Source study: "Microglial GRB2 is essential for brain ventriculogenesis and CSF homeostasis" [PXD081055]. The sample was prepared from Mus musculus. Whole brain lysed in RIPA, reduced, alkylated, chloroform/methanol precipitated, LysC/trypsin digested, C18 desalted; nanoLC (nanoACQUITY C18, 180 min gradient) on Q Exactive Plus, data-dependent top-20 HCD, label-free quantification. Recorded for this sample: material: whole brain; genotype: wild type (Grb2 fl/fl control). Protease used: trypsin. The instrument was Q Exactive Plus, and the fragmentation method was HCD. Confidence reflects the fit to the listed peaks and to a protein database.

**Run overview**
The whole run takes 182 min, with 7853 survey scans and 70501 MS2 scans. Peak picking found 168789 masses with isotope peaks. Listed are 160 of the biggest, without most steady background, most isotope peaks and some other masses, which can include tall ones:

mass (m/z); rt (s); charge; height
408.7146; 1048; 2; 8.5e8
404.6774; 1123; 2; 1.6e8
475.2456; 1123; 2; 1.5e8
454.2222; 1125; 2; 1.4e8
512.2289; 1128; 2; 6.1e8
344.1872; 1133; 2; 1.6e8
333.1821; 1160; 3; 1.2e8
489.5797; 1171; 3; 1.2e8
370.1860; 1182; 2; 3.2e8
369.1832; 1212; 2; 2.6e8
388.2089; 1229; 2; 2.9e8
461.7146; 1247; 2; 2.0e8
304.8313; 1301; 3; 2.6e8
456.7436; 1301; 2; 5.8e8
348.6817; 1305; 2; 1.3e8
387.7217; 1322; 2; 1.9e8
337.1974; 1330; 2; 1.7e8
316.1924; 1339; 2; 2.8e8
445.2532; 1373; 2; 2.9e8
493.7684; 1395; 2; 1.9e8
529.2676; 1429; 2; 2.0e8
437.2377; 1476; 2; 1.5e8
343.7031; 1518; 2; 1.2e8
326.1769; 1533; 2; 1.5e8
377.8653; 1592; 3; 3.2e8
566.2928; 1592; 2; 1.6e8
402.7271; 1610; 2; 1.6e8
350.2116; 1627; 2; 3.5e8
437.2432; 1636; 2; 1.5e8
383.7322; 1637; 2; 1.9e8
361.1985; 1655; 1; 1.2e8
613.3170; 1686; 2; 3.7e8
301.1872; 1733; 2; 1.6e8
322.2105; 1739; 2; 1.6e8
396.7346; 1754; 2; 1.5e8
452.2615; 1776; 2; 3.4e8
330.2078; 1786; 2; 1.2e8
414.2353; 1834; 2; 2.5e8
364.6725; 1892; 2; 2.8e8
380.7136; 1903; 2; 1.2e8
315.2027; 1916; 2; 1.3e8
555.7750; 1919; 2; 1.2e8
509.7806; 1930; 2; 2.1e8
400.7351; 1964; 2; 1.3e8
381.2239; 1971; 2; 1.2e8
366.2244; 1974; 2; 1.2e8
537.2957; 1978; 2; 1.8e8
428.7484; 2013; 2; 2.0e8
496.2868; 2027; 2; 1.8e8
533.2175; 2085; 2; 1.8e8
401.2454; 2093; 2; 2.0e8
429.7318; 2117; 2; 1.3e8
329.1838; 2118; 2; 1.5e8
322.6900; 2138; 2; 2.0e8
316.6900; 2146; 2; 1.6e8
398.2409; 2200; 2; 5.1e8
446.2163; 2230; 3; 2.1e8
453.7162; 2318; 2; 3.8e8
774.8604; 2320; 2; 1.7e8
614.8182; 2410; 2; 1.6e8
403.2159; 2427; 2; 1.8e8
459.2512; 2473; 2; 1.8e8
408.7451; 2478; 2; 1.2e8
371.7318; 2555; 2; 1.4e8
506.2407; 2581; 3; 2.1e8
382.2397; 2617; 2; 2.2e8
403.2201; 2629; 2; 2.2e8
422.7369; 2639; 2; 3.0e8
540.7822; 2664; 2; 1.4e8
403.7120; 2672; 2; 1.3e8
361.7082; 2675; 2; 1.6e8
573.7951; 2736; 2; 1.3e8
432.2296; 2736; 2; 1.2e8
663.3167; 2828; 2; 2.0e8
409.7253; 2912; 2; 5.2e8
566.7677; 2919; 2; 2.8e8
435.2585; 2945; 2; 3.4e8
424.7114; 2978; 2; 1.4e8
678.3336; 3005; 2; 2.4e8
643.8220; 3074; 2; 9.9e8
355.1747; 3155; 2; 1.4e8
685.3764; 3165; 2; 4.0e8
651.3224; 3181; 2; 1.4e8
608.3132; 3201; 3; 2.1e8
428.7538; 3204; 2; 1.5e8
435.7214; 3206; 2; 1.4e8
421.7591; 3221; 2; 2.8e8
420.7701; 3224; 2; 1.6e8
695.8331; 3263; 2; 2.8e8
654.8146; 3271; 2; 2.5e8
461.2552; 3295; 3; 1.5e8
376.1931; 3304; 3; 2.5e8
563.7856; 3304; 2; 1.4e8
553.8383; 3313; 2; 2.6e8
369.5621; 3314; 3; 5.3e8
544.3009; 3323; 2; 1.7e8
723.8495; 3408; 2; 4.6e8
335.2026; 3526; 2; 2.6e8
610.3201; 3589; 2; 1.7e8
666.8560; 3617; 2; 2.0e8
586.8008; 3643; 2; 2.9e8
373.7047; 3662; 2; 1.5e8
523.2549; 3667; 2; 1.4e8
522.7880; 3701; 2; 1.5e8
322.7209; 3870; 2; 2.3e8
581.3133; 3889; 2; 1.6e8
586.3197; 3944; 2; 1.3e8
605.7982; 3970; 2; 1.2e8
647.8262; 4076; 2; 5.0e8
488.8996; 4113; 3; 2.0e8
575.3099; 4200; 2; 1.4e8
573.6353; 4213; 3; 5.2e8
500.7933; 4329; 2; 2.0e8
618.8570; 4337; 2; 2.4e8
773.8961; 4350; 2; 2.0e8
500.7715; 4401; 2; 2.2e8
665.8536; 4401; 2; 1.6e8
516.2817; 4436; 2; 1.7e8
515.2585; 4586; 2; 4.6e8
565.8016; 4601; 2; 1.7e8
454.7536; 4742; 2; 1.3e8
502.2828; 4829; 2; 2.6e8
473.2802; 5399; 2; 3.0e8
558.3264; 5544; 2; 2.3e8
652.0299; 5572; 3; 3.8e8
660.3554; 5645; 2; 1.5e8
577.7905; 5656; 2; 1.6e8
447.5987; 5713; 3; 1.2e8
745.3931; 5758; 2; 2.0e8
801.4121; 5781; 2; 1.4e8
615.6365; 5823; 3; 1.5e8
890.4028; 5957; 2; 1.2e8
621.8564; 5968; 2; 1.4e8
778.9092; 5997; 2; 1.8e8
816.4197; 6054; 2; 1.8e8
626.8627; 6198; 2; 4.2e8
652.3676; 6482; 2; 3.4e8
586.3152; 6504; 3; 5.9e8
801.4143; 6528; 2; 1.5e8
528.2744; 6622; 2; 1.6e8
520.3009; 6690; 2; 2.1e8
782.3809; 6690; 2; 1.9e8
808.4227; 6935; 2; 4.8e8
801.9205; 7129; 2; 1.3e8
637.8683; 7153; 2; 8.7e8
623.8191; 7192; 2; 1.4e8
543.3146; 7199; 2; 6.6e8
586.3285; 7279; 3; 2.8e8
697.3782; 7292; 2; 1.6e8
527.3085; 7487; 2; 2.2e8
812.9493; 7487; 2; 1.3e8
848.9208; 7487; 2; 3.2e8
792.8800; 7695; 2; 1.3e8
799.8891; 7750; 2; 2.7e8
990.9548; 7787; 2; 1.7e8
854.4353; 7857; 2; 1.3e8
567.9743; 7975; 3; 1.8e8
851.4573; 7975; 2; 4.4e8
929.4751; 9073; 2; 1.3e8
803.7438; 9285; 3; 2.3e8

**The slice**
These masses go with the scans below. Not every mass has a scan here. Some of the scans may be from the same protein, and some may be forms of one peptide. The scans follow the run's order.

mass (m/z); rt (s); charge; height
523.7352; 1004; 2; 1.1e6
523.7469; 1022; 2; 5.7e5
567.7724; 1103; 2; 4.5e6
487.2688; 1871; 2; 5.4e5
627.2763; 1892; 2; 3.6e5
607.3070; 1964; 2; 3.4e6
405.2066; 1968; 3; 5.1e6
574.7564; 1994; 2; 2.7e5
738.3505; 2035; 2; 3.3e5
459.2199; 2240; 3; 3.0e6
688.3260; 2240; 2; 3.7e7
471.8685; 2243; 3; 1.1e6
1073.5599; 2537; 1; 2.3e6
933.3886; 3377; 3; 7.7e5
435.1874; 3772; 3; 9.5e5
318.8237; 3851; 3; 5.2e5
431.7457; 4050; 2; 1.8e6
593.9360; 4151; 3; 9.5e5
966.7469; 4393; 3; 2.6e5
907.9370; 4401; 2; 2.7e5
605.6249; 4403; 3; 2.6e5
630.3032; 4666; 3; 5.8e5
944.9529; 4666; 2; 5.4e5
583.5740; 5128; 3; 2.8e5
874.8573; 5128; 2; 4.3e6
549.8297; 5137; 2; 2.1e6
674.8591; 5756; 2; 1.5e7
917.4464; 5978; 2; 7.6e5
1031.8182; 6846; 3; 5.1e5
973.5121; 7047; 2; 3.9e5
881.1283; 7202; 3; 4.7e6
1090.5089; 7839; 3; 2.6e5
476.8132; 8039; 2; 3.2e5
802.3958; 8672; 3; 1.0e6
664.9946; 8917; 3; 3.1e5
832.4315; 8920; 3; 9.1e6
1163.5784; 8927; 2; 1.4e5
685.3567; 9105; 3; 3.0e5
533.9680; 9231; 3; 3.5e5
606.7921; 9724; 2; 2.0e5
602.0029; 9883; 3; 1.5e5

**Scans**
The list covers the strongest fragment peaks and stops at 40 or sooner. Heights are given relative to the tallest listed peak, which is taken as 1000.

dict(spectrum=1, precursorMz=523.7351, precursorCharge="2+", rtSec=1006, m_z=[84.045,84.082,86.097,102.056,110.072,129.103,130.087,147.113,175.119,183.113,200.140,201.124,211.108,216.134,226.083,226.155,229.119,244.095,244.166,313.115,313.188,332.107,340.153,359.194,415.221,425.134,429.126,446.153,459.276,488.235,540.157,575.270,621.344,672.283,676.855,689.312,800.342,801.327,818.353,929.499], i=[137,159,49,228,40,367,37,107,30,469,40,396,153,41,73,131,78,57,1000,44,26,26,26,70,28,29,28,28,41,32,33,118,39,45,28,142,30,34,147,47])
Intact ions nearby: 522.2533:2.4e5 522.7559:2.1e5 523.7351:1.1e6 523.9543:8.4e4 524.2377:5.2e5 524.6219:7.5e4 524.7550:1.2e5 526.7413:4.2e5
Fragment annotation: 147.11 is y1 +K | 244.17 is y2 +P | 359.19 is y3 +D | 488.24 is y4 +E | 575.27 is y5 +S | 689.31 is y6 +N | 818.35 is y7 +E | 229.12 is b2 +EV | 129.10 is y1-H2O | 130.09 is y1-NH3 | 226.16 is y2-H2O | 672.28 is y6-NH3 | 800.34 is y7-H2O | 801.33 is y7-NH3 | 211.11 is b2-H2O | 340.15 is b3-H2O | 102.06 is a1 | 201.12 is a2 | 226.08 is internal EN-H2O | 244.10 is internal EN | 332.11 is internal SED | 446.15 is internal NSED | 84.05 is immonium E-H2O | 84.08 is immonium K-NH3
Top candidate: EVENSEDPK (confident, 99%)

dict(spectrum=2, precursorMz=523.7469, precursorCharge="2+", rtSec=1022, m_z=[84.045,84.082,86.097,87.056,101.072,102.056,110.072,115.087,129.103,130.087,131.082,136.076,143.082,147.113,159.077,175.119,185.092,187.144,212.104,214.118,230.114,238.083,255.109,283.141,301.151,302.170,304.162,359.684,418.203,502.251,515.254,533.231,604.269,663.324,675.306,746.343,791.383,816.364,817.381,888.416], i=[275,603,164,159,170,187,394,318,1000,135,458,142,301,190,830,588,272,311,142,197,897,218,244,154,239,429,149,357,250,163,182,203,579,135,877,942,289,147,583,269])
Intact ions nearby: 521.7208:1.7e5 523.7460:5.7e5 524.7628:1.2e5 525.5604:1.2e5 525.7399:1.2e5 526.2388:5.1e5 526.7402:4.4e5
Fragment annotation: 175.12 is y1 +R | 304.16 is y2 +E | 418.20 is y3 +N | 533.23 is y4 +D | 604.27 is y5 +A | 675.31 is y6 +A | 746.34 is y7 +A | 817.38 is y8 +A | 888.42 is y9 +A | 159.08 is b2 +SA | 230.11 is b3 +A | 301.15 is b4 +A | 212.10 is b3-H2O | 283.14 is b4-H2O | 131.08 is a2 | 115.09 is internal AA-CO | 143.08 is internal AA | 214.12 is internal AAA | 84.05 is immonium E-H2O | 87.06 is immonium N | 102.06 is immonium E
Top candidate: SAAAAAADNER (confident, 99%)

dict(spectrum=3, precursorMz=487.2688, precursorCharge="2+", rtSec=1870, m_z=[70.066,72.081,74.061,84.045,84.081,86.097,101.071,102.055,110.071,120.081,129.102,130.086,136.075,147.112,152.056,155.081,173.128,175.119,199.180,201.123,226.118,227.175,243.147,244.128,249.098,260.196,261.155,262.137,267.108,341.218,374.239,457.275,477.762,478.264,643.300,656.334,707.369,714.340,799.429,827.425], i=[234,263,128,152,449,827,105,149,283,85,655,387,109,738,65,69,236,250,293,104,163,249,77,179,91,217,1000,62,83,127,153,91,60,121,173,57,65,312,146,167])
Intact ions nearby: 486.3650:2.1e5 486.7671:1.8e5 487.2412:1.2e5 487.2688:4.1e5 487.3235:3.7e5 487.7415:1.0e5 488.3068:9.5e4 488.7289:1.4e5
Fragment annotation: 147.11 is y1 +K | 260.20 is y2 +L | 643.30 is b5 | 714.34 is b6 +A | 827.43 is b7 +L | 129.10 is y1-H2O | 130.09 is y1-NH3 | 102.06 is a1 | 799.43 is a7 | 478.26 is prec-H2O 2+ | 84.05 is immonium E-H2O | 84.08 is immonium K-NH3 | 86.10 is immonium L/I
Top candidate: ERDIEALK (tentative, 60%)

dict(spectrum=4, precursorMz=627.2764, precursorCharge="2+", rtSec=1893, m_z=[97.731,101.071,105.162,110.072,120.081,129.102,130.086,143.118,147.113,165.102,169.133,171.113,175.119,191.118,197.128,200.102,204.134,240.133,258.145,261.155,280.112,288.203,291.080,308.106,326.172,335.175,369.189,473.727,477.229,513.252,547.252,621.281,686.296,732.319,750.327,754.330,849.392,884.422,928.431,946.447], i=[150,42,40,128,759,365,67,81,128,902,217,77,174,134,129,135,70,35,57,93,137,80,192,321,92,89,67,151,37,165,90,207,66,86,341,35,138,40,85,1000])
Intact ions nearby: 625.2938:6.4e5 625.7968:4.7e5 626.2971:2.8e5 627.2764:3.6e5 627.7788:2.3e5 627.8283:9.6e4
Fragment annotation: 147.11 is y1 +K | 261.16 is y2 +N | 477.23 is y4 +SE | 621.28 is y6 +GS | 750.33 is y7 +E | 849.39 is y8 +V | 946.45 is y9 +P | 473.73 is y9 2+ | 308.11 is b2 +FC[Carbamidomethyl] | 129.10 is y1-H2O | 130.09 is y1-NH3 | 732.32 is y7-H2O | 928.43 is y9-H2O | 280.11 is a2 | 169.13 is internal PV-CO | 197.13 is internal PV | 326.17 is internal PVE | 120.08 is immonium F
Top candidate: FC[Carbamidomethyl]PVEGSSENK (confident, 99%)

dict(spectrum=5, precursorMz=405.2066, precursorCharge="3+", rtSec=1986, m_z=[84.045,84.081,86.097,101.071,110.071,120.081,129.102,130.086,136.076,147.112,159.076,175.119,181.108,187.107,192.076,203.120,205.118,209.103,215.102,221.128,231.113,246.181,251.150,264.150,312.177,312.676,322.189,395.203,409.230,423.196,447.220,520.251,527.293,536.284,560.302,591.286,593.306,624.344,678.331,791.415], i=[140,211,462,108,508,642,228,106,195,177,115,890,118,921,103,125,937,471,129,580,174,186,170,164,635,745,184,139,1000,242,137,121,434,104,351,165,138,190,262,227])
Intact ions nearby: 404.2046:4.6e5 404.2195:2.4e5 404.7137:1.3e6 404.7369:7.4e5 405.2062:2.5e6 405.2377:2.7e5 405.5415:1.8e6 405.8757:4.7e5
Fragment annotation: 175.12 is y1 +R | 312.18 is y2 +H | 409.23 is y3 +P | 205.12 is y3 2+ | 678.33 is y6 +GPD | 791.42 is y7 +L | 215.10 is b2 +DV | 423.20 is b4 +AH | 536.28 is b5 +L | 593.31 is b6 +G | 520.25 is b10 2+ | 187.11 is a2 | 395.20 is a4 | 181.11 is internal AH-CO | 209.10 is internal AH | 251.15 is internal HL | 322.19 is internal AHL | 86.10 is immonium L/I | 110.07 is immonium H
Top candidate: DVAHLGPDPHR (confident, 99%)

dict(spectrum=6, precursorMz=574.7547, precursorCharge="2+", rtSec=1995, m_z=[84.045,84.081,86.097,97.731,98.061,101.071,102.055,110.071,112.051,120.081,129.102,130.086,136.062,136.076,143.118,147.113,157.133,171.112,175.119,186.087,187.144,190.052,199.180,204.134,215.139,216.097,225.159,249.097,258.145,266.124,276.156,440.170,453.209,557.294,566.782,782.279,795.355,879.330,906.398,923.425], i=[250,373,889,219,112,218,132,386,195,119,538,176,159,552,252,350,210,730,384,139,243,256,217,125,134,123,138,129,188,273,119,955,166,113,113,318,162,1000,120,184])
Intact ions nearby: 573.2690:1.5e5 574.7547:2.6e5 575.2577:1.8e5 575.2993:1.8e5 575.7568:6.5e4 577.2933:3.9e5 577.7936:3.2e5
Fragment annotation: 147.11 is y1 +K | 276.16 is y2 +E | 782.28 is y6 | 879.33 is y7 +P | 440.17 is y7 2+ | 171.11 is b2 +VA | 129.10 is y1-H2O | 130.09 is y1-NH3 | 258.15 is y2-H2O | 143.12 is a2 | 84.05 is immonium E-H2O | 84.08 is immonium K-NH3 | 102.06 is immonium E
Top candidate: VAVPGEC[Carbamidomethyl]C[Carbamidomethyl]EK (confident, 99%)

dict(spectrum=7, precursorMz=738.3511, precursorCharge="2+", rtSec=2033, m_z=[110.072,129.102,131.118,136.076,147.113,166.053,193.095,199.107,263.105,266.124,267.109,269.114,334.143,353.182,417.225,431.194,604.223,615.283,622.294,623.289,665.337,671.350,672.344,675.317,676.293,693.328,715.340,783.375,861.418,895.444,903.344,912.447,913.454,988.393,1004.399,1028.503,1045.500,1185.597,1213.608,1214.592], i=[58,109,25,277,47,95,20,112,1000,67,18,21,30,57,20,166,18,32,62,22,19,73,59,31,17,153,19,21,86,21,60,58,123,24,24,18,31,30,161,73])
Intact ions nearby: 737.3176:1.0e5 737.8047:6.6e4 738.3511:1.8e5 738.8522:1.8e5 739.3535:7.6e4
Fragment annotation: 166.05 is y1 +M[Oxidation] | 263.11 is y2 +P | 334.14 is y3 +A | 431.19 is y4 +P | 615.28 is y6 +PS | 783.38 is y8 +PA | 266.12 is b3 +GHA | 622.29 is b7 | 693.33 is b8 +A | 861.42 is b10 +PA | 1045.50 is b12 +PS | 1213.61 is b14 +PA | 199.11 is y2-CH4SO | 675.32 is b8-H2O | 665.34 is a8 | 1185.60 is a14 | 353.18 is internal PAPS | 110.07 is immonium H
Top candidate: GHAPSTAAPAPSPAPM[Oxidation] (confident, 99%)

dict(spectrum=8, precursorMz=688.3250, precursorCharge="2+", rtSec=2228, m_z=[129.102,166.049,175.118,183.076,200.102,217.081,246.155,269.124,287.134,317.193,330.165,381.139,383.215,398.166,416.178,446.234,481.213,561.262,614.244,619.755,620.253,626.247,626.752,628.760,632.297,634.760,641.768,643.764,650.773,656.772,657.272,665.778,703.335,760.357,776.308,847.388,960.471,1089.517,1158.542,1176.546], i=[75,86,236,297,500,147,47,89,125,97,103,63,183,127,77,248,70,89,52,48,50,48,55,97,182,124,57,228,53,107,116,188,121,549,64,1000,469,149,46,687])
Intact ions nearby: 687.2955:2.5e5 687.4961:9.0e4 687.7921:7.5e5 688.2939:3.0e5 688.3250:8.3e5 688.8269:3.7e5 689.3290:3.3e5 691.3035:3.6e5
Fragment annotation: 175.12 is y1 +R | 246.16 is y2 +A | 317.19 is y3 +A | 446.23 is y4 +E | 561.26 is y5 +D | 632.30 is y6 +A | 703.34 is y7 +A | 760.36 is y8 +G | 847.39 is y9 +S | 960.47 is y10 +L | 1089.52 is y11 +E | 1176.55 is y12 +S | 200.10 is b2 +AQ | 287.13 is b3 +S | 416.18 is b4 +E | 1158.54 is y12-H2O | 183.08 is b2-NH3 | 269.12 is b3-H2O | 398.17 is b4-H2O | 217.08 is internal SE | 330.17 is internal SEL
Top candidate: AQSELSGAADEAAR (confident, 99%)

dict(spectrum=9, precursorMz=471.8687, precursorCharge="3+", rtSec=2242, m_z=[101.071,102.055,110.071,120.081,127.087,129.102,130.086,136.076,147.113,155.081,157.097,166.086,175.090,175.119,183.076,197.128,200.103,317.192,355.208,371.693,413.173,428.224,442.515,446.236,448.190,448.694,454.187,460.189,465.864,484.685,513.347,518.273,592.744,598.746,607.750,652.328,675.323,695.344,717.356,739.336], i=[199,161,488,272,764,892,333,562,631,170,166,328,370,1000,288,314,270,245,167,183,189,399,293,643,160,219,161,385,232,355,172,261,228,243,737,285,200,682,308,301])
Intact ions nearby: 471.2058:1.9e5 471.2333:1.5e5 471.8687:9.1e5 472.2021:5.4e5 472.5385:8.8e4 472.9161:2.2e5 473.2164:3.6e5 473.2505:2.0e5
Fragment annotation: 175.12 is y1 +R | 317.19 is y3 +AA | 446.24 is y4 +E | 607.75 is y12 2+ | 448.19 is y13 3+ +Q | 200.10 is b2 +AQ | 428.22 is y4-H2O | 598.75 is y12-H2O 2+ | 183.08 is b2-NH3 | 465.86 is prec-H2O 3+ | 101.07 is immonium Q | 102.06 is immonium E
Top candidate: AQSELSGAADEAAR and a calcium ion in place of two protons (+37.947 Da), position not fixed by the fragments (tentative, 40%)

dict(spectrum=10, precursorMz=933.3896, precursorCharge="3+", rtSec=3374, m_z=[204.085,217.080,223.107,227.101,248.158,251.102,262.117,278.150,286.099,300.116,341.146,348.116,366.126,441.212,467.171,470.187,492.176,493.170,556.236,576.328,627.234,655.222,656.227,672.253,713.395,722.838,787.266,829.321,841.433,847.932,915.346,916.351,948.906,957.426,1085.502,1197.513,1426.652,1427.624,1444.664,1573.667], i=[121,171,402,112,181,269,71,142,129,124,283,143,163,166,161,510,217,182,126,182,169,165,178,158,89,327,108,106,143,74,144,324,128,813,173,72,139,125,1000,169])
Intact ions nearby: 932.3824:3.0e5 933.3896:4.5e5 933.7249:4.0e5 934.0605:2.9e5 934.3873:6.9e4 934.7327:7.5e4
Fragment annotation: 248.16 is y2 +TK | 576.33 is y5 +SQI | 713.40 is y6 +H | 841.43 is y7 +Q | 1085.50 is y9 +ED | 1444.66 is y12 +PFD | 722.84 is y12 2+ | 957.43 is y16 2+ | 251.10 is b2 +YS | 366.13 is b3 +D | 467.17 is b4 +T | 1426.65 is y12-H2O | 1427.62 is y12-NH3 | 948.91 is y16-NH3 2+ | 348.12 is b3-H2O | 223.11 is a2 | 217.08 is internal DT | 227.10 is internal PE | 300.12 is internal SDP | 341.15 is internal PEN | 470.19 is internal PENE
Top candidate: YSDTTDSDPENEPFDEDQHSQITK (fairly confident, 90%)

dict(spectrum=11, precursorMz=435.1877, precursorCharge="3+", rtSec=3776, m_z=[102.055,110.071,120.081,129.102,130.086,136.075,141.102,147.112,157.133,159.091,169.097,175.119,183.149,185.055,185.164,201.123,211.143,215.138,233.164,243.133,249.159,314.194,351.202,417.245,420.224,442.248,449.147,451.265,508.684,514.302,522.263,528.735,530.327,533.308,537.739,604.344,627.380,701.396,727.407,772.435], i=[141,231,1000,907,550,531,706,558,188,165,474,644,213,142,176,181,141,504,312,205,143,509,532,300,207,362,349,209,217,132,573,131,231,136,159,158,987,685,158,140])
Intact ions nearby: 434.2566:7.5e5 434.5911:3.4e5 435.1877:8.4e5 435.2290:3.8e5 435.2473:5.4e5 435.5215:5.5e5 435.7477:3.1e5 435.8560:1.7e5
Fragment annotation: 147.11 is y1 +K | 537.74 is y10 2+ | 129.10 is y1-H2O | 130.09 is y1-NH3 | 528.74 is y10-H2O 2+ | 102.06 is immonium E | 120.08 is immonium F
Top candidate: DNAGAATEEFIK plus a calcium ion in place of two protons (+37.947 Da), site not determined (tentative, 40%)

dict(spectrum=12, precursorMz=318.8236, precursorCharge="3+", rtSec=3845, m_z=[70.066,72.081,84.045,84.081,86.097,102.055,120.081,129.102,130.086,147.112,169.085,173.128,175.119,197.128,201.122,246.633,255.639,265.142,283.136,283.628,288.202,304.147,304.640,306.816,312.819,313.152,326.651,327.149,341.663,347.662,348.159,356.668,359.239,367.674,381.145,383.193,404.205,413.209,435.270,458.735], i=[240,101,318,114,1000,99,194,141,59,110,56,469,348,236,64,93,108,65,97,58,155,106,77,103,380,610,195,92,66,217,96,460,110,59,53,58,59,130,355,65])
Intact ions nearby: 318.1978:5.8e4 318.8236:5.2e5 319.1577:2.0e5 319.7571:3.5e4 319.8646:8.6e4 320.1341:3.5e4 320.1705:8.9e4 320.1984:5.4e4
Fragment annotation: 175.12 is y1 +R | 288.20 is y2 +L | 359.24 is y3 +A | 313.15 is y5 2+ +D[Cation:Ca]I | 356.67 is y6 2+ +S | 413.21 is y7 2+ +L | 304.15 is y5-H2O 2+ | 304.64 is y5-NH3 2+ | 347.66 is y6-H2O 2+ | 404.21 is y7-H2O 2+ | 102.06 is a1 | 312.82 is prec-H2O 3+ | 173.13 is internal LS-CO | 201.12 is internal LS | 84.05 is immonium E-H2O | 86.10 is immonium L/I
Top candidate: ELSDIALR with a calcium ion in place of two protons (+37.947 Da); the site is not settled (fairly confident, 90%)

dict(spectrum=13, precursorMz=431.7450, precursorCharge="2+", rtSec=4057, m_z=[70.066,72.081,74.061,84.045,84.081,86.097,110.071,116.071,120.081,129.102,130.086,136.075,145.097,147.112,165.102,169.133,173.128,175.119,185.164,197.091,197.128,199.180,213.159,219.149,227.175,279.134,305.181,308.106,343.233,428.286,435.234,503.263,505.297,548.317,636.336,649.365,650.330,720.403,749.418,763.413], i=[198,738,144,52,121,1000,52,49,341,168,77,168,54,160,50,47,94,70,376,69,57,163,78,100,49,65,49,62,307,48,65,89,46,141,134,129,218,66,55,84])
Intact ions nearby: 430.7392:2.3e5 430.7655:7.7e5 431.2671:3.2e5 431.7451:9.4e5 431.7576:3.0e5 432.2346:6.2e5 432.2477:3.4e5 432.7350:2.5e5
Fragment annotation: 147.11 is y1 +K | 343.23 is y3 +PV | 503.26 is y4 +C[Carbamidomethyl] | 650.33 is y5 +F | 763.41 is y6 +L | 213.16 is b2 +VL | 129.10 is y1-H2O | 130.09 is y1-NH3 | 185.16 is a2 | 169.13 is internal PV-CO | 197.13 is internal PV | 308.11 is internal FC[Carbamidomethyl] | 70.07 is immonium P | 72.08 is immonium V | 84.08 is immonium K-NH3 | 86.10 is immonium L/I | 120.08 is immonium F
Top candidate: VLFC[Carbamidomethyl]PVK (confident, 99%)

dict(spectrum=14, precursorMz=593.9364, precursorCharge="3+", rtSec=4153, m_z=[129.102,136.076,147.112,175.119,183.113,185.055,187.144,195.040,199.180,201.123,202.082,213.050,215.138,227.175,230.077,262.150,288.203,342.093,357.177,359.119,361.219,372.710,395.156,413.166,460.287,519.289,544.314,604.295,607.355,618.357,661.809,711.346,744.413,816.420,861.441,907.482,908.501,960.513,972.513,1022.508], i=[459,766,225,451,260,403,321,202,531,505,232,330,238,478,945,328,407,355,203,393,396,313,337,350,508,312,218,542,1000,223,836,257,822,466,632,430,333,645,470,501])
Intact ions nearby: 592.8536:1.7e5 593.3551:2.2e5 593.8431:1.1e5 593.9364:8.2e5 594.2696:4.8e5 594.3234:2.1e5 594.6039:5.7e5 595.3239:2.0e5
Fragment annotation: 175.12 is y1 +R | 262.15 is y2 +S | 361.22 is y3 +V | 460.29 is y4 +V | 607.36 is y5 +F | 744.41 is y6 +H | 372.71 is y6 2+ | 907.48 is y7 +Y | 1022.51 is y8 +D | 604.30 is y10 2+ +GQ | 661.81 is y11 2+ +D | 711.35 is y12 2+ +V | 230.08 is b2 +DN | 359.12 is b3 +E | 213.05 is b2-NH3 | 342.09 is b3-NH3 | 202.08 is a2 | 136.08 is immonium Y
Top candidate: DNEVDGQDYHFVVSR (confident, 99%)

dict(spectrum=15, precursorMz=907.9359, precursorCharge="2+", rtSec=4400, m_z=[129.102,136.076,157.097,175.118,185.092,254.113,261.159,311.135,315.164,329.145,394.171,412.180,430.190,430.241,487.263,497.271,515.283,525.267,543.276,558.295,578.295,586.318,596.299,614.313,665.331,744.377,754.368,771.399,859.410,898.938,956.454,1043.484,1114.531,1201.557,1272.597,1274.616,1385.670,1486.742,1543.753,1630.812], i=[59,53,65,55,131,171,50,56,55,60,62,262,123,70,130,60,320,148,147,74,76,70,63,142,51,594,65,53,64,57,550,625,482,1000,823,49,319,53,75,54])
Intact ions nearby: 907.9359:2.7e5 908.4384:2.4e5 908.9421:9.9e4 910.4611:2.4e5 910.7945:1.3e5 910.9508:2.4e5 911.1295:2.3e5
Fragment annotation: 175.12 is y1 +R | 430.24 is y4 +PGT | 487.26 is y5 +G | 558.30 is y6 +A | 744.38 is y7 +W | 1043.48 is y10 +SPD | 1114.53 is y11 +A | 1201.56 is y12 +S | 1272.60 is y13 +A | 1385.67 is y14 +L | 1486.74 is y15 +T | 1543.75 is y16 +G | 1630.81 is y17 +S | 185.09 is b2 +PS | 329.15 is b4 +SG | 430.19 is b5 +T | 543.28 is b6 +L | 614.31 is b7 +A | 859.41 is b10 +SAS | 956.45 is b11 +P | 254.11 is b3-H2O | 311.14 is b4-H2O | 412.18 is b5-H2O | 525.27 is b6-H2O | 596.30 is b7-H2O | 754.37 is b9-H2O | 157.10 is a2 | 515.28 is a6 | 586.32 is a7 | 898.94 is prec-H2O 2+
Top candidate: PSSGTLASASPDWAGPGTR (confident, 99%)

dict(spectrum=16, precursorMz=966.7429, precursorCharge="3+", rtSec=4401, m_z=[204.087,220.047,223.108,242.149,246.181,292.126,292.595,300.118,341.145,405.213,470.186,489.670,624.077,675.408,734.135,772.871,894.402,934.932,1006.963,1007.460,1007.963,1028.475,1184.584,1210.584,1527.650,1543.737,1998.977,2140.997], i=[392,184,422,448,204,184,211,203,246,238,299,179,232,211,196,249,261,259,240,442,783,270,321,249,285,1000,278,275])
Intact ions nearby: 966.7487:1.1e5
Fragment annotation: 246.18 is y2 +KV | 675.41 is y6 | 1184.58 is y10 | 1543.74 is y13 +PFD | 894.40 is y15 2+ +N[Deamidated]E | 1007.46 is y17 2+ +PE | 223.11 is a2 | 300.12 is internal SDP | 1007.96 is y17 2+ isotope
Top candidate: YSDTTDSDPEN[Deamidated]EPFDEDQHSQITKV (leaning, 75%); or YSDTTDSDPENEPFDEDQHSQITKV isolated at M+1 (doubtful, 15%)
Either deamidation, or the instrument picked a heavier isotope.

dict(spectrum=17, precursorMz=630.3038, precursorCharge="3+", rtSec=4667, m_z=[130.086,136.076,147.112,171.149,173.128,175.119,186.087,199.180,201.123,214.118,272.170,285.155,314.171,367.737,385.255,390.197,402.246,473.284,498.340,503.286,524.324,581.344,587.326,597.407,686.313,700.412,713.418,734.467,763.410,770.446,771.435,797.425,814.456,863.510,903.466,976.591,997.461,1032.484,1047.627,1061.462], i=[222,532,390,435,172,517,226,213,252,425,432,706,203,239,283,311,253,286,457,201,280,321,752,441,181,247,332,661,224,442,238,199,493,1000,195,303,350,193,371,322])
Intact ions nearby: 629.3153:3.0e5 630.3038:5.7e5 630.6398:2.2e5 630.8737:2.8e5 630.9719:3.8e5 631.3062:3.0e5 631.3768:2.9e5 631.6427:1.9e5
Fragment annotation: 175.12 is y1 +R | 402.25 is y3 +IN | 473.28 is y4 +A | 587.33 is y5 +N | 700.41 is y6 +L | 814.46 is y7 +N | 797.43 is y7-NH3
Top candidate: SGGQSEEEASLNLNAINR (fairly confident, 90%)

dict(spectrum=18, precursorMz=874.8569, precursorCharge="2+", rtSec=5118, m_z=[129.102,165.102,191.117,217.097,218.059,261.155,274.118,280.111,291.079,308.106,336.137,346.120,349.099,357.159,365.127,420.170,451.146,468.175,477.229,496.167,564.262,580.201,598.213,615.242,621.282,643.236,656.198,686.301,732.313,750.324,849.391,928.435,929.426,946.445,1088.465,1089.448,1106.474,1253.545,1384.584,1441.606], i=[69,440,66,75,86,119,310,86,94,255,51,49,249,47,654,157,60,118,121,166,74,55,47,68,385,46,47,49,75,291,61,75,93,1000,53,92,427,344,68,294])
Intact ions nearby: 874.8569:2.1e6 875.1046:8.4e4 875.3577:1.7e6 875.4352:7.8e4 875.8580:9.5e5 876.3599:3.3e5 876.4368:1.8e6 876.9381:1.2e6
Against scan 4, this peptide measures about 495.16 Da heavier. Recurring here: that scan's b2, y2, y4, y6, y7, y8 and y9.
Fragment annotation: 261.16 is y2 +NK | 477.23 is y4 +SE | 564.26 is y5 +S | 621.28 is y6 +G | 750.32 is y7 +E | 849.39 is y8 +V | 946.45 is y9 +P | 1106.47 is y10 +C[Carbamidomethyl] | 1253.55 is y11 +F | 1384.58 is y12 +M | 1441.61 is y13 +G | 308.11 is b2 +FC[Carbamidomethyl] | 365.13 is b3 +G | 496.17 is b4 +M | 643.24 is b5 +F | 129.10 is y1-H2O | 732.31 is y7-H2O | 928.44 is y9-H2O | 929.43 is y9-NH3 | 1088.47 is y10-H2O | 1089.45 is y10-NH3 | 280.11 is a2 | 468.18 is a4 | 615.24 is a5 | 218.06 is internal C[Carbamidomethyl]G | 336.14 is internal GMF | 349.10 is internal C[Carbamidomethyl]GM | 357.16 is internal C[Carbamidomethyl]PV
Top candidate: FC[Carbamidomethyl]GMFC[Carbamidomethyl]PVEGSSENK (confident, 99%)

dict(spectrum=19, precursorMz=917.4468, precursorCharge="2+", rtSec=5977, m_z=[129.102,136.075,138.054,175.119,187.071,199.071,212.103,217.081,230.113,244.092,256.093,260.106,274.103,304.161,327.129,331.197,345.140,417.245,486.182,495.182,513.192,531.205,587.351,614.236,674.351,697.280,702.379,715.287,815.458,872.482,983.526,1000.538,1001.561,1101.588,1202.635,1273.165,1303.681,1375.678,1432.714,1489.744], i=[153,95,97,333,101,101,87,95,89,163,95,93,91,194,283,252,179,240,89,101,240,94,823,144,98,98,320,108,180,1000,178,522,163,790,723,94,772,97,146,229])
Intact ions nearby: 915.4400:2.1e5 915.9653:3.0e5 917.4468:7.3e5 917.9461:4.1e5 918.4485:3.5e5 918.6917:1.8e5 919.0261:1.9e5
Fragment annotation: 175.12 is y1 +R | 304.16 is y2 +E | 417.25 is y3 +L | 587.35 is y5 +GL | 702.38 is y6 +D | 815.46 is y7 +L | 872.48 is y8 +G | 1000.54 is y9 +Q | 1101.59 is y10 +T | 1202.64 is y11 +T | 1303.68 is y12 +T | 1432.71 is y13 +E | 1489.74 is y14 +G | 230.11 is b3 +AGT | 345.14 is b4 +D | 531.21 is b6 +GE | 212.10 is b3-H2O | 327.13 is b4-H2O | 513.19 is b6-H2O | 614.24 is b7-H2O | 715.29 is b8-H2O | 187.07 is internal GE | 199.07 is internal TD-H2O | 217.08 is internal TD | 256.09 is internal GTD-H2O | 274.10 is internal GTD
Top candidate: AGTDGETTTQGLDGLLER (confident, 99%)

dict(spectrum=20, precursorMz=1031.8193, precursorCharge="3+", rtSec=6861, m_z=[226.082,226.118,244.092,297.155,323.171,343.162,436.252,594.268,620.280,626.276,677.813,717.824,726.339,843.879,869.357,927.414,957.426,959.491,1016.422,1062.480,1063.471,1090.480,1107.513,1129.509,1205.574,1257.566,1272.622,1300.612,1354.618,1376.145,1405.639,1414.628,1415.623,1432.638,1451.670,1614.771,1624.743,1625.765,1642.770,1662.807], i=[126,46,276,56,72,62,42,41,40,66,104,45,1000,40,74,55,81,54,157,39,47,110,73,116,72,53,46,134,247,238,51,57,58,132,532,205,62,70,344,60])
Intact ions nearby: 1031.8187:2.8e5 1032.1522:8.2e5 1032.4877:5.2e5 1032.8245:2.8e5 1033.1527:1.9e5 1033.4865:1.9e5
Fragment annotation: 626.28 is y4 | 869.36 is y6 +NE | 1016.42 is y7 +F | 1129.51 is y8 +I | 1257.57 is y9 +Q | 1354.62 is y10 +P | 677.81 is y10 2+ | 1451.67 is y11 +P | 726.34 is y11 2+ | 1205.57 is y20 2+ | 1376.15 is y23 2+ +PED | 244.09 is b2 +EN | 343.16 is b3 +V | 927.41 is b8 | 1432.64 is b13 | 1642.77 is b15 +PL | 620.28 is y9-H2O 2+ | 717.82 is y11-NH3 2+ | 226.08 is b2-H2O | 1414.63 is b13-H2O | 1614.77 is a15 | 226.12 is internal PQ | 323.17 is internal PPQ | 436.25 is internal LPPQ | 1415.62 is b13-H2O isotope
Top candidate: ENVPEDSRPSTGYPLPPQIFNEC[Carbamidomethyl]QYR (fairly confident, 90%)

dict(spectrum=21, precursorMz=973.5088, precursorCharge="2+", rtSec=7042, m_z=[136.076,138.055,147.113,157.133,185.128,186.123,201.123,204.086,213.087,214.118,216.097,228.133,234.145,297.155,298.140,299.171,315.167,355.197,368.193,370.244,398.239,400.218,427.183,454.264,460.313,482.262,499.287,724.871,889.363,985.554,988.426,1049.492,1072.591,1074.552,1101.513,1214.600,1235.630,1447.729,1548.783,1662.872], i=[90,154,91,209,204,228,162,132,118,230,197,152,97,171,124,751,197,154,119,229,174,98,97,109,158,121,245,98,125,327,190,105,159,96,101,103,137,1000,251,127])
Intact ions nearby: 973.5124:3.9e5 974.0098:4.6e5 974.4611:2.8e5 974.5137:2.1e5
Fragment annotation: 147.11 is y1 +K | 234.15 is y2 +S | 460.31 is y4 +LL | 985.55 is y9 | 1072.59 is y10 +S | 1447.73 is y13 +PDY | 1548.78 is y14 +T | 185.13 is b2 +AL | 299.17 is b3 +N | 398.24 is b4 +V | 499.29 is b5 +T | 482.26 is b5-NH3 | 157.13 is a2 | 370.24 is a4 | 186.12 is internal NV-CO | 201.12 is internal VT | 213.09 is internal PD | 214.12 is internal NV | 228.13 is internal LN | 297.16 is internal NVT-H2O | 298.14 is internal PEA | 315.17 is internal NVT | 427.18 is internal PEAE | 136.08 is immonium Y
Top candidate: ALNVTPDYSPEAEVLLSK (confident, 99%)

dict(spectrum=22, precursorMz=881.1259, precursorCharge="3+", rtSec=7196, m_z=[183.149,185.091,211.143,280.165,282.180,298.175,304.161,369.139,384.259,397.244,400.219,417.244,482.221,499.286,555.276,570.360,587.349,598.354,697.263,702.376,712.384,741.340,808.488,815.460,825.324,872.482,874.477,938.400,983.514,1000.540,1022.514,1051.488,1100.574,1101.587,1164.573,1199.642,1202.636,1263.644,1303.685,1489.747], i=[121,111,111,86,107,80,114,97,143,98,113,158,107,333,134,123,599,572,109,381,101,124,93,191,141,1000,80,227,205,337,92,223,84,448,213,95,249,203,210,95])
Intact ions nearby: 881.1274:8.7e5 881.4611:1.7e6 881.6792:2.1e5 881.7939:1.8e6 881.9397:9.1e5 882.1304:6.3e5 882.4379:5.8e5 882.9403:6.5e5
Against scan 19, the neutral mass is about 807.48 Da heavier. Shared peaks include scan 19's y6, y7, y8, y9, y10, y11, y12 and y14.
Fragment annotation: 304.16 is y2 +ER | 417.24 is y3 +L | 587.35 is y5 +GL | 702.38 is y6 +D | 815.46 is y7 +L | 872.48 is y8 +G | 1000.54 is y9 +Q | 1101.59 is y10 +T | 1202.64 is y11 +T | 1303.69 is y12 +T | 1489.75 is y14 +GE | 1022.51 is y20 2+ | 400.22 is b4 | 499.29 is b5 +V | 598.35 is b6 +V | 808.49 is b8 +PL | 983.51 is y9-NH3 | 570.36 is a6 | 183.15 is internal PL-CO | 211.14 is internal PL | 282.18 is internal PLA | 384.26 is internal KGVV | 555.28 is internal PLAGTD
Top candidate: VDKGVVPLAGTDGETTTQGLDGLLER (confident, 99%)
Further peaks fit a co-eluting peptide: SDPSIVLLLQC[Carbamidomethyl]DM[Oxidation]QK/2 at m/z 881.94, with 697.26 is y5 | 712.38 is b7 | 825.32 is y6 | 938.40 is y7 | 1051.49 is y8 | 1164.57 is y9 | 1263.64 is y10

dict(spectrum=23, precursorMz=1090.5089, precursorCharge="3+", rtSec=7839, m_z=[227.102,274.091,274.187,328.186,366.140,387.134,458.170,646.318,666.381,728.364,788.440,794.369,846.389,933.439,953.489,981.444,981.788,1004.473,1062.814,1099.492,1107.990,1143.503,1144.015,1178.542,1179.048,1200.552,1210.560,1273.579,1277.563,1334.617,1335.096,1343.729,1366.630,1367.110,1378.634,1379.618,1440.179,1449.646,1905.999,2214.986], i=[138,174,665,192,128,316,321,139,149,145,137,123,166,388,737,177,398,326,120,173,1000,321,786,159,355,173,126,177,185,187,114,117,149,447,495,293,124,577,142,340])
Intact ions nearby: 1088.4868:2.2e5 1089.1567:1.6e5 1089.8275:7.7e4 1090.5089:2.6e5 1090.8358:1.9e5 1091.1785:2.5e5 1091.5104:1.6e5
Fragment annotation: 274.19 is y2 +VR | 646.32 is y5 +EQD | 846.39 is y7 +AE | 933.44 is y8 +S | 1004.47 is y9 +A | 1277.56 is y11 +C[Carbamidomethyl]L | 1378.63 is y12 +T | 1449.65 is y13 +A | 2214.99 is y19 | 1107.99 is y19 2+ | 1143.50 is y20 2+ +A | 1273.58 is y22 2+ +M[Oxidation]L | 981.44 is y26 3+ | 328.19 is b3 +LVD | 1099.49 is y19-NH3 2+
Top candidate: LVDPLGEM[Oxidation]LAPSWEEHATC[Carbamidomethyl]LASAEEQDVR (fairly confident, 90%)

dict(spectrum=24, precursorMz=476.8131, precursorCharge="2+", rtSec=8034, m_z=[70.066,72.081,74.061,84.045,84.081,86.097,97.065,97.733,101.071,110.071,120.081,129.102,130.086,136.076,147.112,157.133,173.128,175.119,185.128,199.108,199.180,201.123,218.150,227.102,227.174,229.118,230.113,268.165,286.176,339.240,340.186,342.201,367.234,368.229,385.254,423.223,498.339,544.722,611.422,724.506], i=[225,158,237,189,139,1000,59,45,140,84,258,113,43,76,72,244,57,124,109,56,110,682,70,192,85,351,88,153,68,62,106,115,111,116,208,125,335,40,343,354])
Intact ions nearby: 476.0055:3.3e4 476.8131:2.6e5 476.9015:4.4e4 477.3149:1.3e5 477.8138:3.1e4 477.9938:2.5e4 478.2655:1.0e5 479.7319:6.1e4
Fragment annotation: 175.12 is y1 +R | 385.25 is y3 +PL | 498.34 is y4 +L | 611.42 is y5 +L | 724.51 is y6 +L | 229.12 is b2 +DI | 342.20 is b3 +L | 368.23 is y3-NH3 | 201.12 is a2 | 199.18 is internal IL-CO | 227.17 is internal IL | 70.07 is immonium P | 86.10 is immonium L/I
Top candidate: DILLLPLR (confident, 99%)

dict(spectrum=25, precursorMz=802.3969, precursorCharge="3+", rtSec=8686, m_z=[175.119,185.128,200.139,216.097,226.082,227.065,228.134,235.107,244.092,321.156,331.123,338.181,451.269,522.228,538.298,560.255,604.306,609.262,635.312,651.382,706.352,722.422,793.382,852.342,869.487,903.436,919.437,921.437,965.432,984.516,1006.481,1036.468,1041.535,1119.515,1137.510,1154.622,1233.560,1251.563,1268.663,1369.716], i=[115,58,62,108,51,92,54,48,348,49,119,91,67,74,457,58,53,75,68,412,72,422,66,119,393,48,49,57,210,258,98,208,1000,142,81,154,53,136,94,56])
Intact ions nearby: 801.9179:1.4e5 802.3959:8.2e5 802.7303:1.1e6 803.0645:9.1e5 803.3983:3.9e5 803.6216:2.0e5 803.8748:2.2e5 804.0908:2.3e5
Fragment annotation: 175.12 is y1 +R | 338.18 is y2 +Y | 451.27 is y3 +L | 538.30 is y4 +S | 651.38 is y5 +I | 722.42 is y6 +A | 869.49 is y7 +F | 984.52 is y8 +D | 1041.54 is y9 +G | 1154.62 is y10 +L | 1268.66 is y11 +N | 1369.72 is y12 +T | 244.09 is b2 +DQ | 331.12 is b3 +S | 852.34 is b8 | 965.43 is b9 +I | 1036.47 is b10 +A | 1137.51 is b11 +T | 1251.56 is b12 +N | 321.16 is y2-NH3 | 226.08 is b2-H2O | 227.07 is b2-NH3 | 1119.52 is b11-H2O | 560.26 is b11-H2O 2+ | 1233.56 is b12-H2O | 216.10 is a2 | 185.13 is internal IA | 200.14 is internal NL-CO | 228.13 is internal NL | 522.23 is internal PASHE | 635.31 is internal PASHEI
Top candidate: DQSPASHEIATNLGDFAISLYR (confident, 99%)

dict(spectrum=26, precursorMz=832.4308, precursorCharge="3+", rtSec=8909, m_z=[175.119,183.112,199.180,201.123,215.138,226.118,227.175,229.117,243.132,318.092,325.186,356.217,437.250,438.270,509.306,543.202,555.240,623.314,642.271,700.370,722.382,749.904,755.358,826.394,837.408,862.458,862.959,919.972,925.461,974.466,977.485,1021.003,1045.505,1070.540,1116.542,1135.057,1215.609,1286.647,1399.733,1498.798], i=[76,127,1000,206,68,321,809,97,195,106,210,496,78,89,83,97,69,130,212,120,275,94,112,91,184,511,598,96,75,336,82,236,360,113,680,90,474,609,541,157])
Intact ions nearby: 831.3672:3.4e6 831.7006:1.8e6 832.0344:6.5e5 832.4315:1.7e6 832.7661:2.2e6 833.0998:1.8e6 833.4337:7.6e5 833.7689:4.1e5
Fragment annotation: 175.12 is y1 +R | 437.25 is y3 +YV | 623.31 is y5 +GE | 722.38 is y6 +V | 837.41 is y7 +D | 974.47 is y8 +H | 1045.51 is y9 +A | 1116.54 is y10 +A | 1215.61 is y11 +V | 1286.65 is y12 +A | 1399.73 is y13 +L | 700.37 is y13 2+ | 1498.80 is y14 +V | 749.90 is y14 2+ | 862.46 is y16 2+ +PQ | 919.97 is y17 2+ +D | 977.49 is y18 2+ +D | 1021.00 is y19 2+ +S | 1070.54 is y20 2+ +V | 1135.06 is y21 2+ +E | 227.18 is b2 +LL | 356.22 is b3 +E | 199.18 is a2 | 201.12 is internal EV-CO | 215.14 is internal LE-CO | 226.12 is internal PQ | 229.12 is internal EV | 243.13 is internal LE | 318.09 is internal SDD | 325.19 is internal PQV | 438.27 is internal PQVL | 509.31 is internal PQVLA | 862.96 is y16 2+ isotope
Top candidate: LLEVSDDPQVLAVAAHDVGEYVR (confident, 99%)

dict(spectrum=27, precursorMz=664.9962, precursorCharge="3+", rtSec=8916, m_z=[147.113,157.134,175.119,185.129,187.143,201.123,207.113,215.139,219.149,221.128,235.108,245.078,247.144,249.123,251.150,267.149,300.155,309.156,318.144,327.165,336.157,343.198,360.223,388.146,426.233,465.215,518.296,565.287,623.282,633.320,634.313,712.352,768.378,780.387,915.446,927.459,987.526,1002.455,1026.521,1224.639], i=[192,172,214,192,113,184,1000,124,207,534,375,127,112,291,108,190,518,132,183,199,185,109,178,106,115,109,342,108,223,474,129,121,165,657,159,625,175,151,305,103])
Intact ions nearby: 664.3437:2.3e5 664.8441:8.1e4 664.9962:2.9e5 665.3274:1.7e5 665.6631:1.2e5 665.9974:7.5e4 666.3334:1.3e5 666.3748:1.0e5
Fragment annotation: 147.11 is y1 +K | 360.22 is y3 +NV | 518.30 is y5 +SA | 633.32 is y6 +D | 780.39 is y7 +F | 927.46 is y8 +F | 1026.52 is y9 +V | 235.11 is b2 +SF | 336.16 is b3 +T | 343.20 is y3-NH3 | 318.14 is b3-H2O | 465.22 is b4-H2O | 623.28 is b6-H2O | 207.11 is a2 | 219.15 is internal VF-CO | 221.13 is internal FT-CO | 247.14 is internal VF | 249.12 is internal FT | 309.16 is internal PTQ-H2O | 327.17 is internal PTQ | 388.15 is internal DSAN | 426.23 is internal PTQV
Top candidate: SFTFASPTQVFFDSANVK (confident, 99%)

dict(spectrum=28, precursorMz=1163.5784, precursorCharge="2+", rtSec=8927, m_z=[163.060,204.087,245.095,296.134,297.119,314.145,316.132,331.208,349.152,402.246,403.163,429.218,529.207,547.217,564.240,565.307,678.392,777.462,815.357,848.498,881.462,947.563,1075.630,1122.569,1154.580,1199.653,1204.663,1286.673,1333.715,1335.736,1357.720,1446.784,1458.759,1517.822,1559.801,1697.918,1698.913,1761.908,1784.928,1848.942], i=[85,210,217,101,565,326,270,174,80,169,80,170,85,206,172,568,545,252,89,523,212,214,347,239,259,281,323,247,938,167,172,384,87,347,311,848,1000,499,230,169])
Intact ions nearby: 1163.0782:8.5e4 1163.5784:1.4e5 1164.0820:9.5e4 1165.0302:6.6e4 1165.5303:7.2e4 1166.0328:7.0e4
Fragment annotation: no assignments
Top candidate: unknown

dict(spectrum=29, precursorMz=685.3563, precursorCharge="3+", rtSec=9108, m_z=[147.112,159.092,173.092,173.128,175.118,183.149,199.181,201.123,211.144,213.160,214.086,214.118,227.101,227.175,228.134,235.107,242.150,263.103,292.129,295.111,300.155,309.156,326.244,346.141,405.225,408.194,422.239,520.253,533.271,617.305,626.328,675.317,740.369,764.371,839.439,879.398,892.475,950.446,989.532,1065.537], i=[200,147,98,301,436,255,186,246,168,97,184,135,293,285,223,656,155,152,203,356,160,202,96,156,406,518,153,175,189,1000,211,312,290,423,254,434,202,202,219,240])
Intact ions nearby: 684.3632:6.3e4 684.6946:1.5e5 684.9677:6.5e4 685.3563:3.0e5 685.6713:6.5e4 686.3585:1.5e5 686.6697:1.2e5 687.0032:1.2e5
Fragment annotation: 147.11 is y1 +K | 422.24 is y4 +FGA | 626.33 is y6 +GF | 740.37 is y7 +N | 839.44 is y8 +V | 1065.54 is y10 +PE | 533.27 is y10 2+ | 989.53 is b9 | 201.12 is y2-NH3 | 346.14 is b3-H2O | 173.09 is a2
Top candidate: AEYQILLASPEVNGFFGAK (fairly confident, 90%)

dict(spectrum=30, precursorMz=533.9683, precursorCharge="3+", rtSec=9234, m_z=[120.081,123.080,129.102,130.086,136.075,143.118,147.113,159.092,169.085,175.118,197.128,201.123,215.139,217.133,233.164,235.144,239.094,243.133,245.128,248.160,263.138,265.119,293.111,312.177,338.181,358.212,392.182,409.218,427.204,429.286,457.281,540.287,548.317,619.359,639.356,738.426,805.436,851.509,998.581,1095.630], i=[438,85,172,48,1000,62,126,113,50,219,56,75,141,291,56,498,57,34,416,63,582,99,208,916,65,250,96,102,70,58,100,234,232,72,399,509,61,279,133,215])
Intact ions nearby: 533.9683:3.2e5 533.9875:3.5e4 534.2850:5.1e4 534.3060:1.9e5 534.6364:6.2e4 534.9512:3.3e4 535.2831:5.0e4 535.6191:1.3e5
Fragment annotation: 175.12 is y1 +R | 312.18 is y2 +H | 427.20 is y3 +D | 540.29 is y4 +L | 639.36 is y5 +V | 738.43 is y6 +V | 851.51 is y7 +I | 998.58 is y8 +F | 1095.63 is y9 +P | 548.32 is y9 2+ | 263.14 is b2 +VY | 392.18 is b3 +E | 245.13 is b2-H2O | 235.14 is a2 | 215.14 is internal EL-CO | 243.13 is internal EL | 265.12 is internal YE-CO | 293.11 is internal YE | 358.21 is internal LPF | 457.28 is internal PFIV | 120.08 is immonium F | 136.08 is immonium Y
Top candidate: VYELPFIVVLDHR (confident, 99%)

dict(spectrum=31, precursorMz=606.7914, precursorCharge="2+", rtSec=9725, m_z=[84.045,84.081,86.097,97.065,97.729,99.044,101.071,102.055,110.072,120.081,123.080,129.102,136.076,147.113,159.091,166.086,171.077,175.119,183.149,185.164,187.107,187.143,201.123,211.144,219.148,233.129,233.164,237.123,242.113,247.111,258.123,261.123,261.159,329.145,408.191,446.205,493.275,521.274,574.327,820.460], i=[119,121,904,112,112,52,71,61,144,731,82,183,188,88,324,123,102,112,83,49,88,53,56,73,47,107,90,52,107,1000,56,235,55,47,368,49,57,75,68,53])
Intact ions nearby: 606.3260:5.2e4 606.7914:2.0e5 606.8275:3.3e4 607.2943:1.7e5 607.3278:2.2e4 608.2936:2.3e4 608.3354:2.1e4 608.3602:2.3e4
Fragment annotation: 247.11 is y2 +PM | 446.21 is b4 | 171.08 is b2-H2O | 242.11 is b3-H2O | 183.15 is internal LP-CO | 211.14 is internal LP | 233.13 is internal PY-CO | 233.16 is internal FL-CO | 258.12 is internal AW | 261.12 is internal PY | 261.16 is internal FL | 408.19 is internal PYF | 521.27 is internal PYFL | 86.10 is immonium L/I | 120.08 is immonium F | 136.08 is immonium Y | 159.09 is immonium W
Top candidate: STAWPYFLPM (tentative, 50%)

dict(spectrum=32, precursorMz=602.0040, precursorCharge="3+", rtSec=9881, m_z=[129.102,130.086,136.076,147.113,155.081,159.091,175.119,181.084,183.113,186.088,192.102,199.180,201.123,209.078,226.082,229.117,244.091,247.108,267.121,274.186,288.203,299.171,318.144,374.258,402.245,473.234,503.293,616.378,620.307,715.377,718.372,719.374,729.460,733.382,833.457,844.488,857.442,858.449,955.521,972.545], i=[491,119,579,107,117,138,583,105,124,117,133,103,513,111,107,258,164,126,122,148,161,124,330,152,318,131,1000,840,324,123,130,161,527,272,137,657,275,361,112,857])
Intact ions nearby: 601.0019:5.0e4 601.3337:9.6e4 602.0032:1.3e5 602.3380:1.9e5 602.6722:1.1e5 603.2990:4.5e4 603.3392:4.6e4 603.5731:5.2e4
Fragment annotation: 175.12 is y1 +R | 274.19 is y2 +V | 402.25 is y3 +Q | 503.29 is y4 +T | 616.38 is y5 +L | 729.46 is y6 +L | 844.49 is y7 +D | 972.55 is y8 +Q | 620.31 is b6 | 733.38 is b7 +L | 955.52 is y8-NH3 | 247.11 is b2-H2O | 318.14 is b3-H2O | 715.38 is b7-H2O | 186.09 is internal GQ | 201.12 is internal DL-CO | 229.12 is internal DL | 244.09 is internal QD | 299.17 is internal GQL | 136.08 is immonium Y
Top candidate: YTAVGQLVQDLLTQVR (confident, 99%)

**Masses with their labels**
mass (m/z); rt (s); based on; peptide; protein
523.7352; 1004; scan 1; EVENSEDPK; Vcl
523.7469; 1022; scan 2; SAAAAAADNER; Dab2ip
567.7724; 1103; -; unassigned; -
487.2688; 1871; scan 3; ERDIEALK (uncertain); -
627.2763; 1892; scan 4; FC[Carbamidomethyl]PVEGSSENK; Dpysl2
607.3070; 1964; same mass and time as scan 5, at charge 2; DVAHLGPDPHR; Dpysl2
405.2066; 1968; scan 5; DVAHLGPDPHR; Dpysl2
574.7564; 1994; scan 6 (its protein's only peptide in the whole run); VAVPGEC[Carbamidomethyl]C[Carbamidomethyl]EK; Ccn3 (rests on one peptide)
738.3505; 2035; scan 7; GHAPSTAAPAPSPAPM[Oxidation]; Tmem163
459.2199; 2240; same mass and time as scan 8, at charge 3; AQSELSGAADEAAR; Atp5f1d
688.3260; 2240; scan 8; AQSELSGAADEAAR; Atp5f1d
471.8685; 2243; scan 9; AQSELSGAADEAAR and a calcium ion in place of two protons (+37.947 Da), position not fixed by the fragments (only a guess); Atp5f1d, if the peptide is right
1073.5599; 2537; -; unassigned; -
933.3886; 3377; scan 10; YSDTTDSDPENEPFDEDQHSQITK; Pten
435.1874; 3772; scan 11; DNAGAATEEFIK + a calcium ion in place of two protons (+37.947 Da) (site open) (only a guess); Aldoc, if the peptide is right
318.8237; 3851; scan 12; ELSDIALR with a calcium ion in place of two protons (+37.947 Da) (unlocalised); Aldoc
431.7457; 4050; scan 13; VLFC[Carbamidomethyl]PVK; Sae1
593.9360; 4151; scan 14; DNEVDGQDYHFVVSR; Dlg3
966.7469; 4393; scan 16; YSDTTDSDPEN[Deamidated]EPFDEDQHSQITKV (uncertain); Pten
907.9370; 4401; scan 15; PSSGTLASASPDWAGPGTR; Dab2ip
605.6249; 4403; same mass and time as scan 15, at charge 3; PSSGTLASASPDWAGPGTR; Dab2ip
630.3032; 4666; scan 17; SGGQSEEEASLNLNAINR; Aldoc
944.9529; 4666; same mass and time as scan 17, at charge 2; SGGQSEEEASLNLNAINR; Aldoc
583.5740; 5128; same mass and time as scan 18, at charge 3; FC[Carbamidomethyl]GMFC[Carbamidomethyl]PVEGSSENK; Dpysl2
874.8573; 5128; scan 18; FC[Carbamidomethyl]GMFC[Carbamidomethyl]PVEGSSENK; Dpysl2
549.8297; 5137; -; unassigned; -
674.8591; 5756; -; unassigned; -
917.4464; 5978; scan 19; AGTDGETTTQGLDGLLER; Aldoc
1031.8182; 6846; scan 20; ENVPEDSRPSTGYPLPPQIFNEC[Carbamidomethyl]QYR; Sh3bgrl
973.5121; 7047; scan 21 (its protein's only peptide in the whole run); ALNVTPDYSPEAEVLLSK; Ttc5 (rests on one peptide)
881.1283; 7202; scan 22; VDKGVVPLAGTDGETTTQGLDGLLER; Aldoc
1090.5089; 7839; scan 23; LVDPLGEM[Oxidation]LAPSWEEHATC[Carbamidomethyl]LASAEEQDVR; Pgm3
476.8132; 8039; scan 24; DILLLPLR; Rin1
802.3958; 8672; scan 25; DQSPASHEIATNLGDFAISLYR; Serpina1b (or a close relative)
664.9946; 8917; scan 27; SFTFASPTQVFFDSANVK; Atp5f1d
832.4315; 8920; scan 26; LLEVSDDPQVLAVAAHDVGEYVR; Atp6v1h
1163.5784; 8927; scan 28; unassigned; -
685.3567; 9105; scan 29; AEYQILLASPEVNGFFGAK; Pgs1
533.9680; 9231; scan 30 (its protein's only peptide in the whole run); VYELPFIVVLDHR; Daglb (rests on one peptide)
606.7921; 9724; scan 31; STAWPYFLPM (uncertain); Atp6v1h, if the peptide is right
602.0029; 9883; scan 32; YTAVGQLVQDLLTQVR; Rin1

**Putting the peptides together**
- Scans 2 and 15: 2 peptides of Disabled homolog 2-interacting protein (Dab2ip, Q3UHC7). These scans cover residues 111-121 and 948-966 of its 1189 residues.
- Scans 4, 5 and 18: 3 peptides of Dihydropyrimidinase-related protein 2 (Dpysl2, A0AAQ4VMY7). These scans cover residues 34-48 and 70-80 of its 673 residues.
- Scans 8 and 27: 2 peptides of ATP synthase F(1) complex subunit delta, mitochondrial (Atp5f1d, Q9D3D9). These scans cover residues 39-56 and 137-150 of its 168 residues. Scan 9 may belong here too.
- Scans 10 and 16: 2 peptides of Phosphatidylinositol 3,4,5-trisphosphate 3-phosphatase and dual-specificity protein phosphatase PTEN (Pten, O08586). These scans cover residues 379-403 of its 403 residues.
- Scans 12, 17, 19 and 22: 4 peptides of Fructose-bisphosphate aldolase C (Aldoc, P05063). These scans cover residues 15-22, 109-134 and 272-289 of its 363 residues. Scan 11 may belong here too.
- Scans 24 and 32: 2 peptides of Ras and Rab interactor 1 (Rin1, A0A2C9F2A2). These scans cover residues 152-159 and 376-391 of its 774 residues.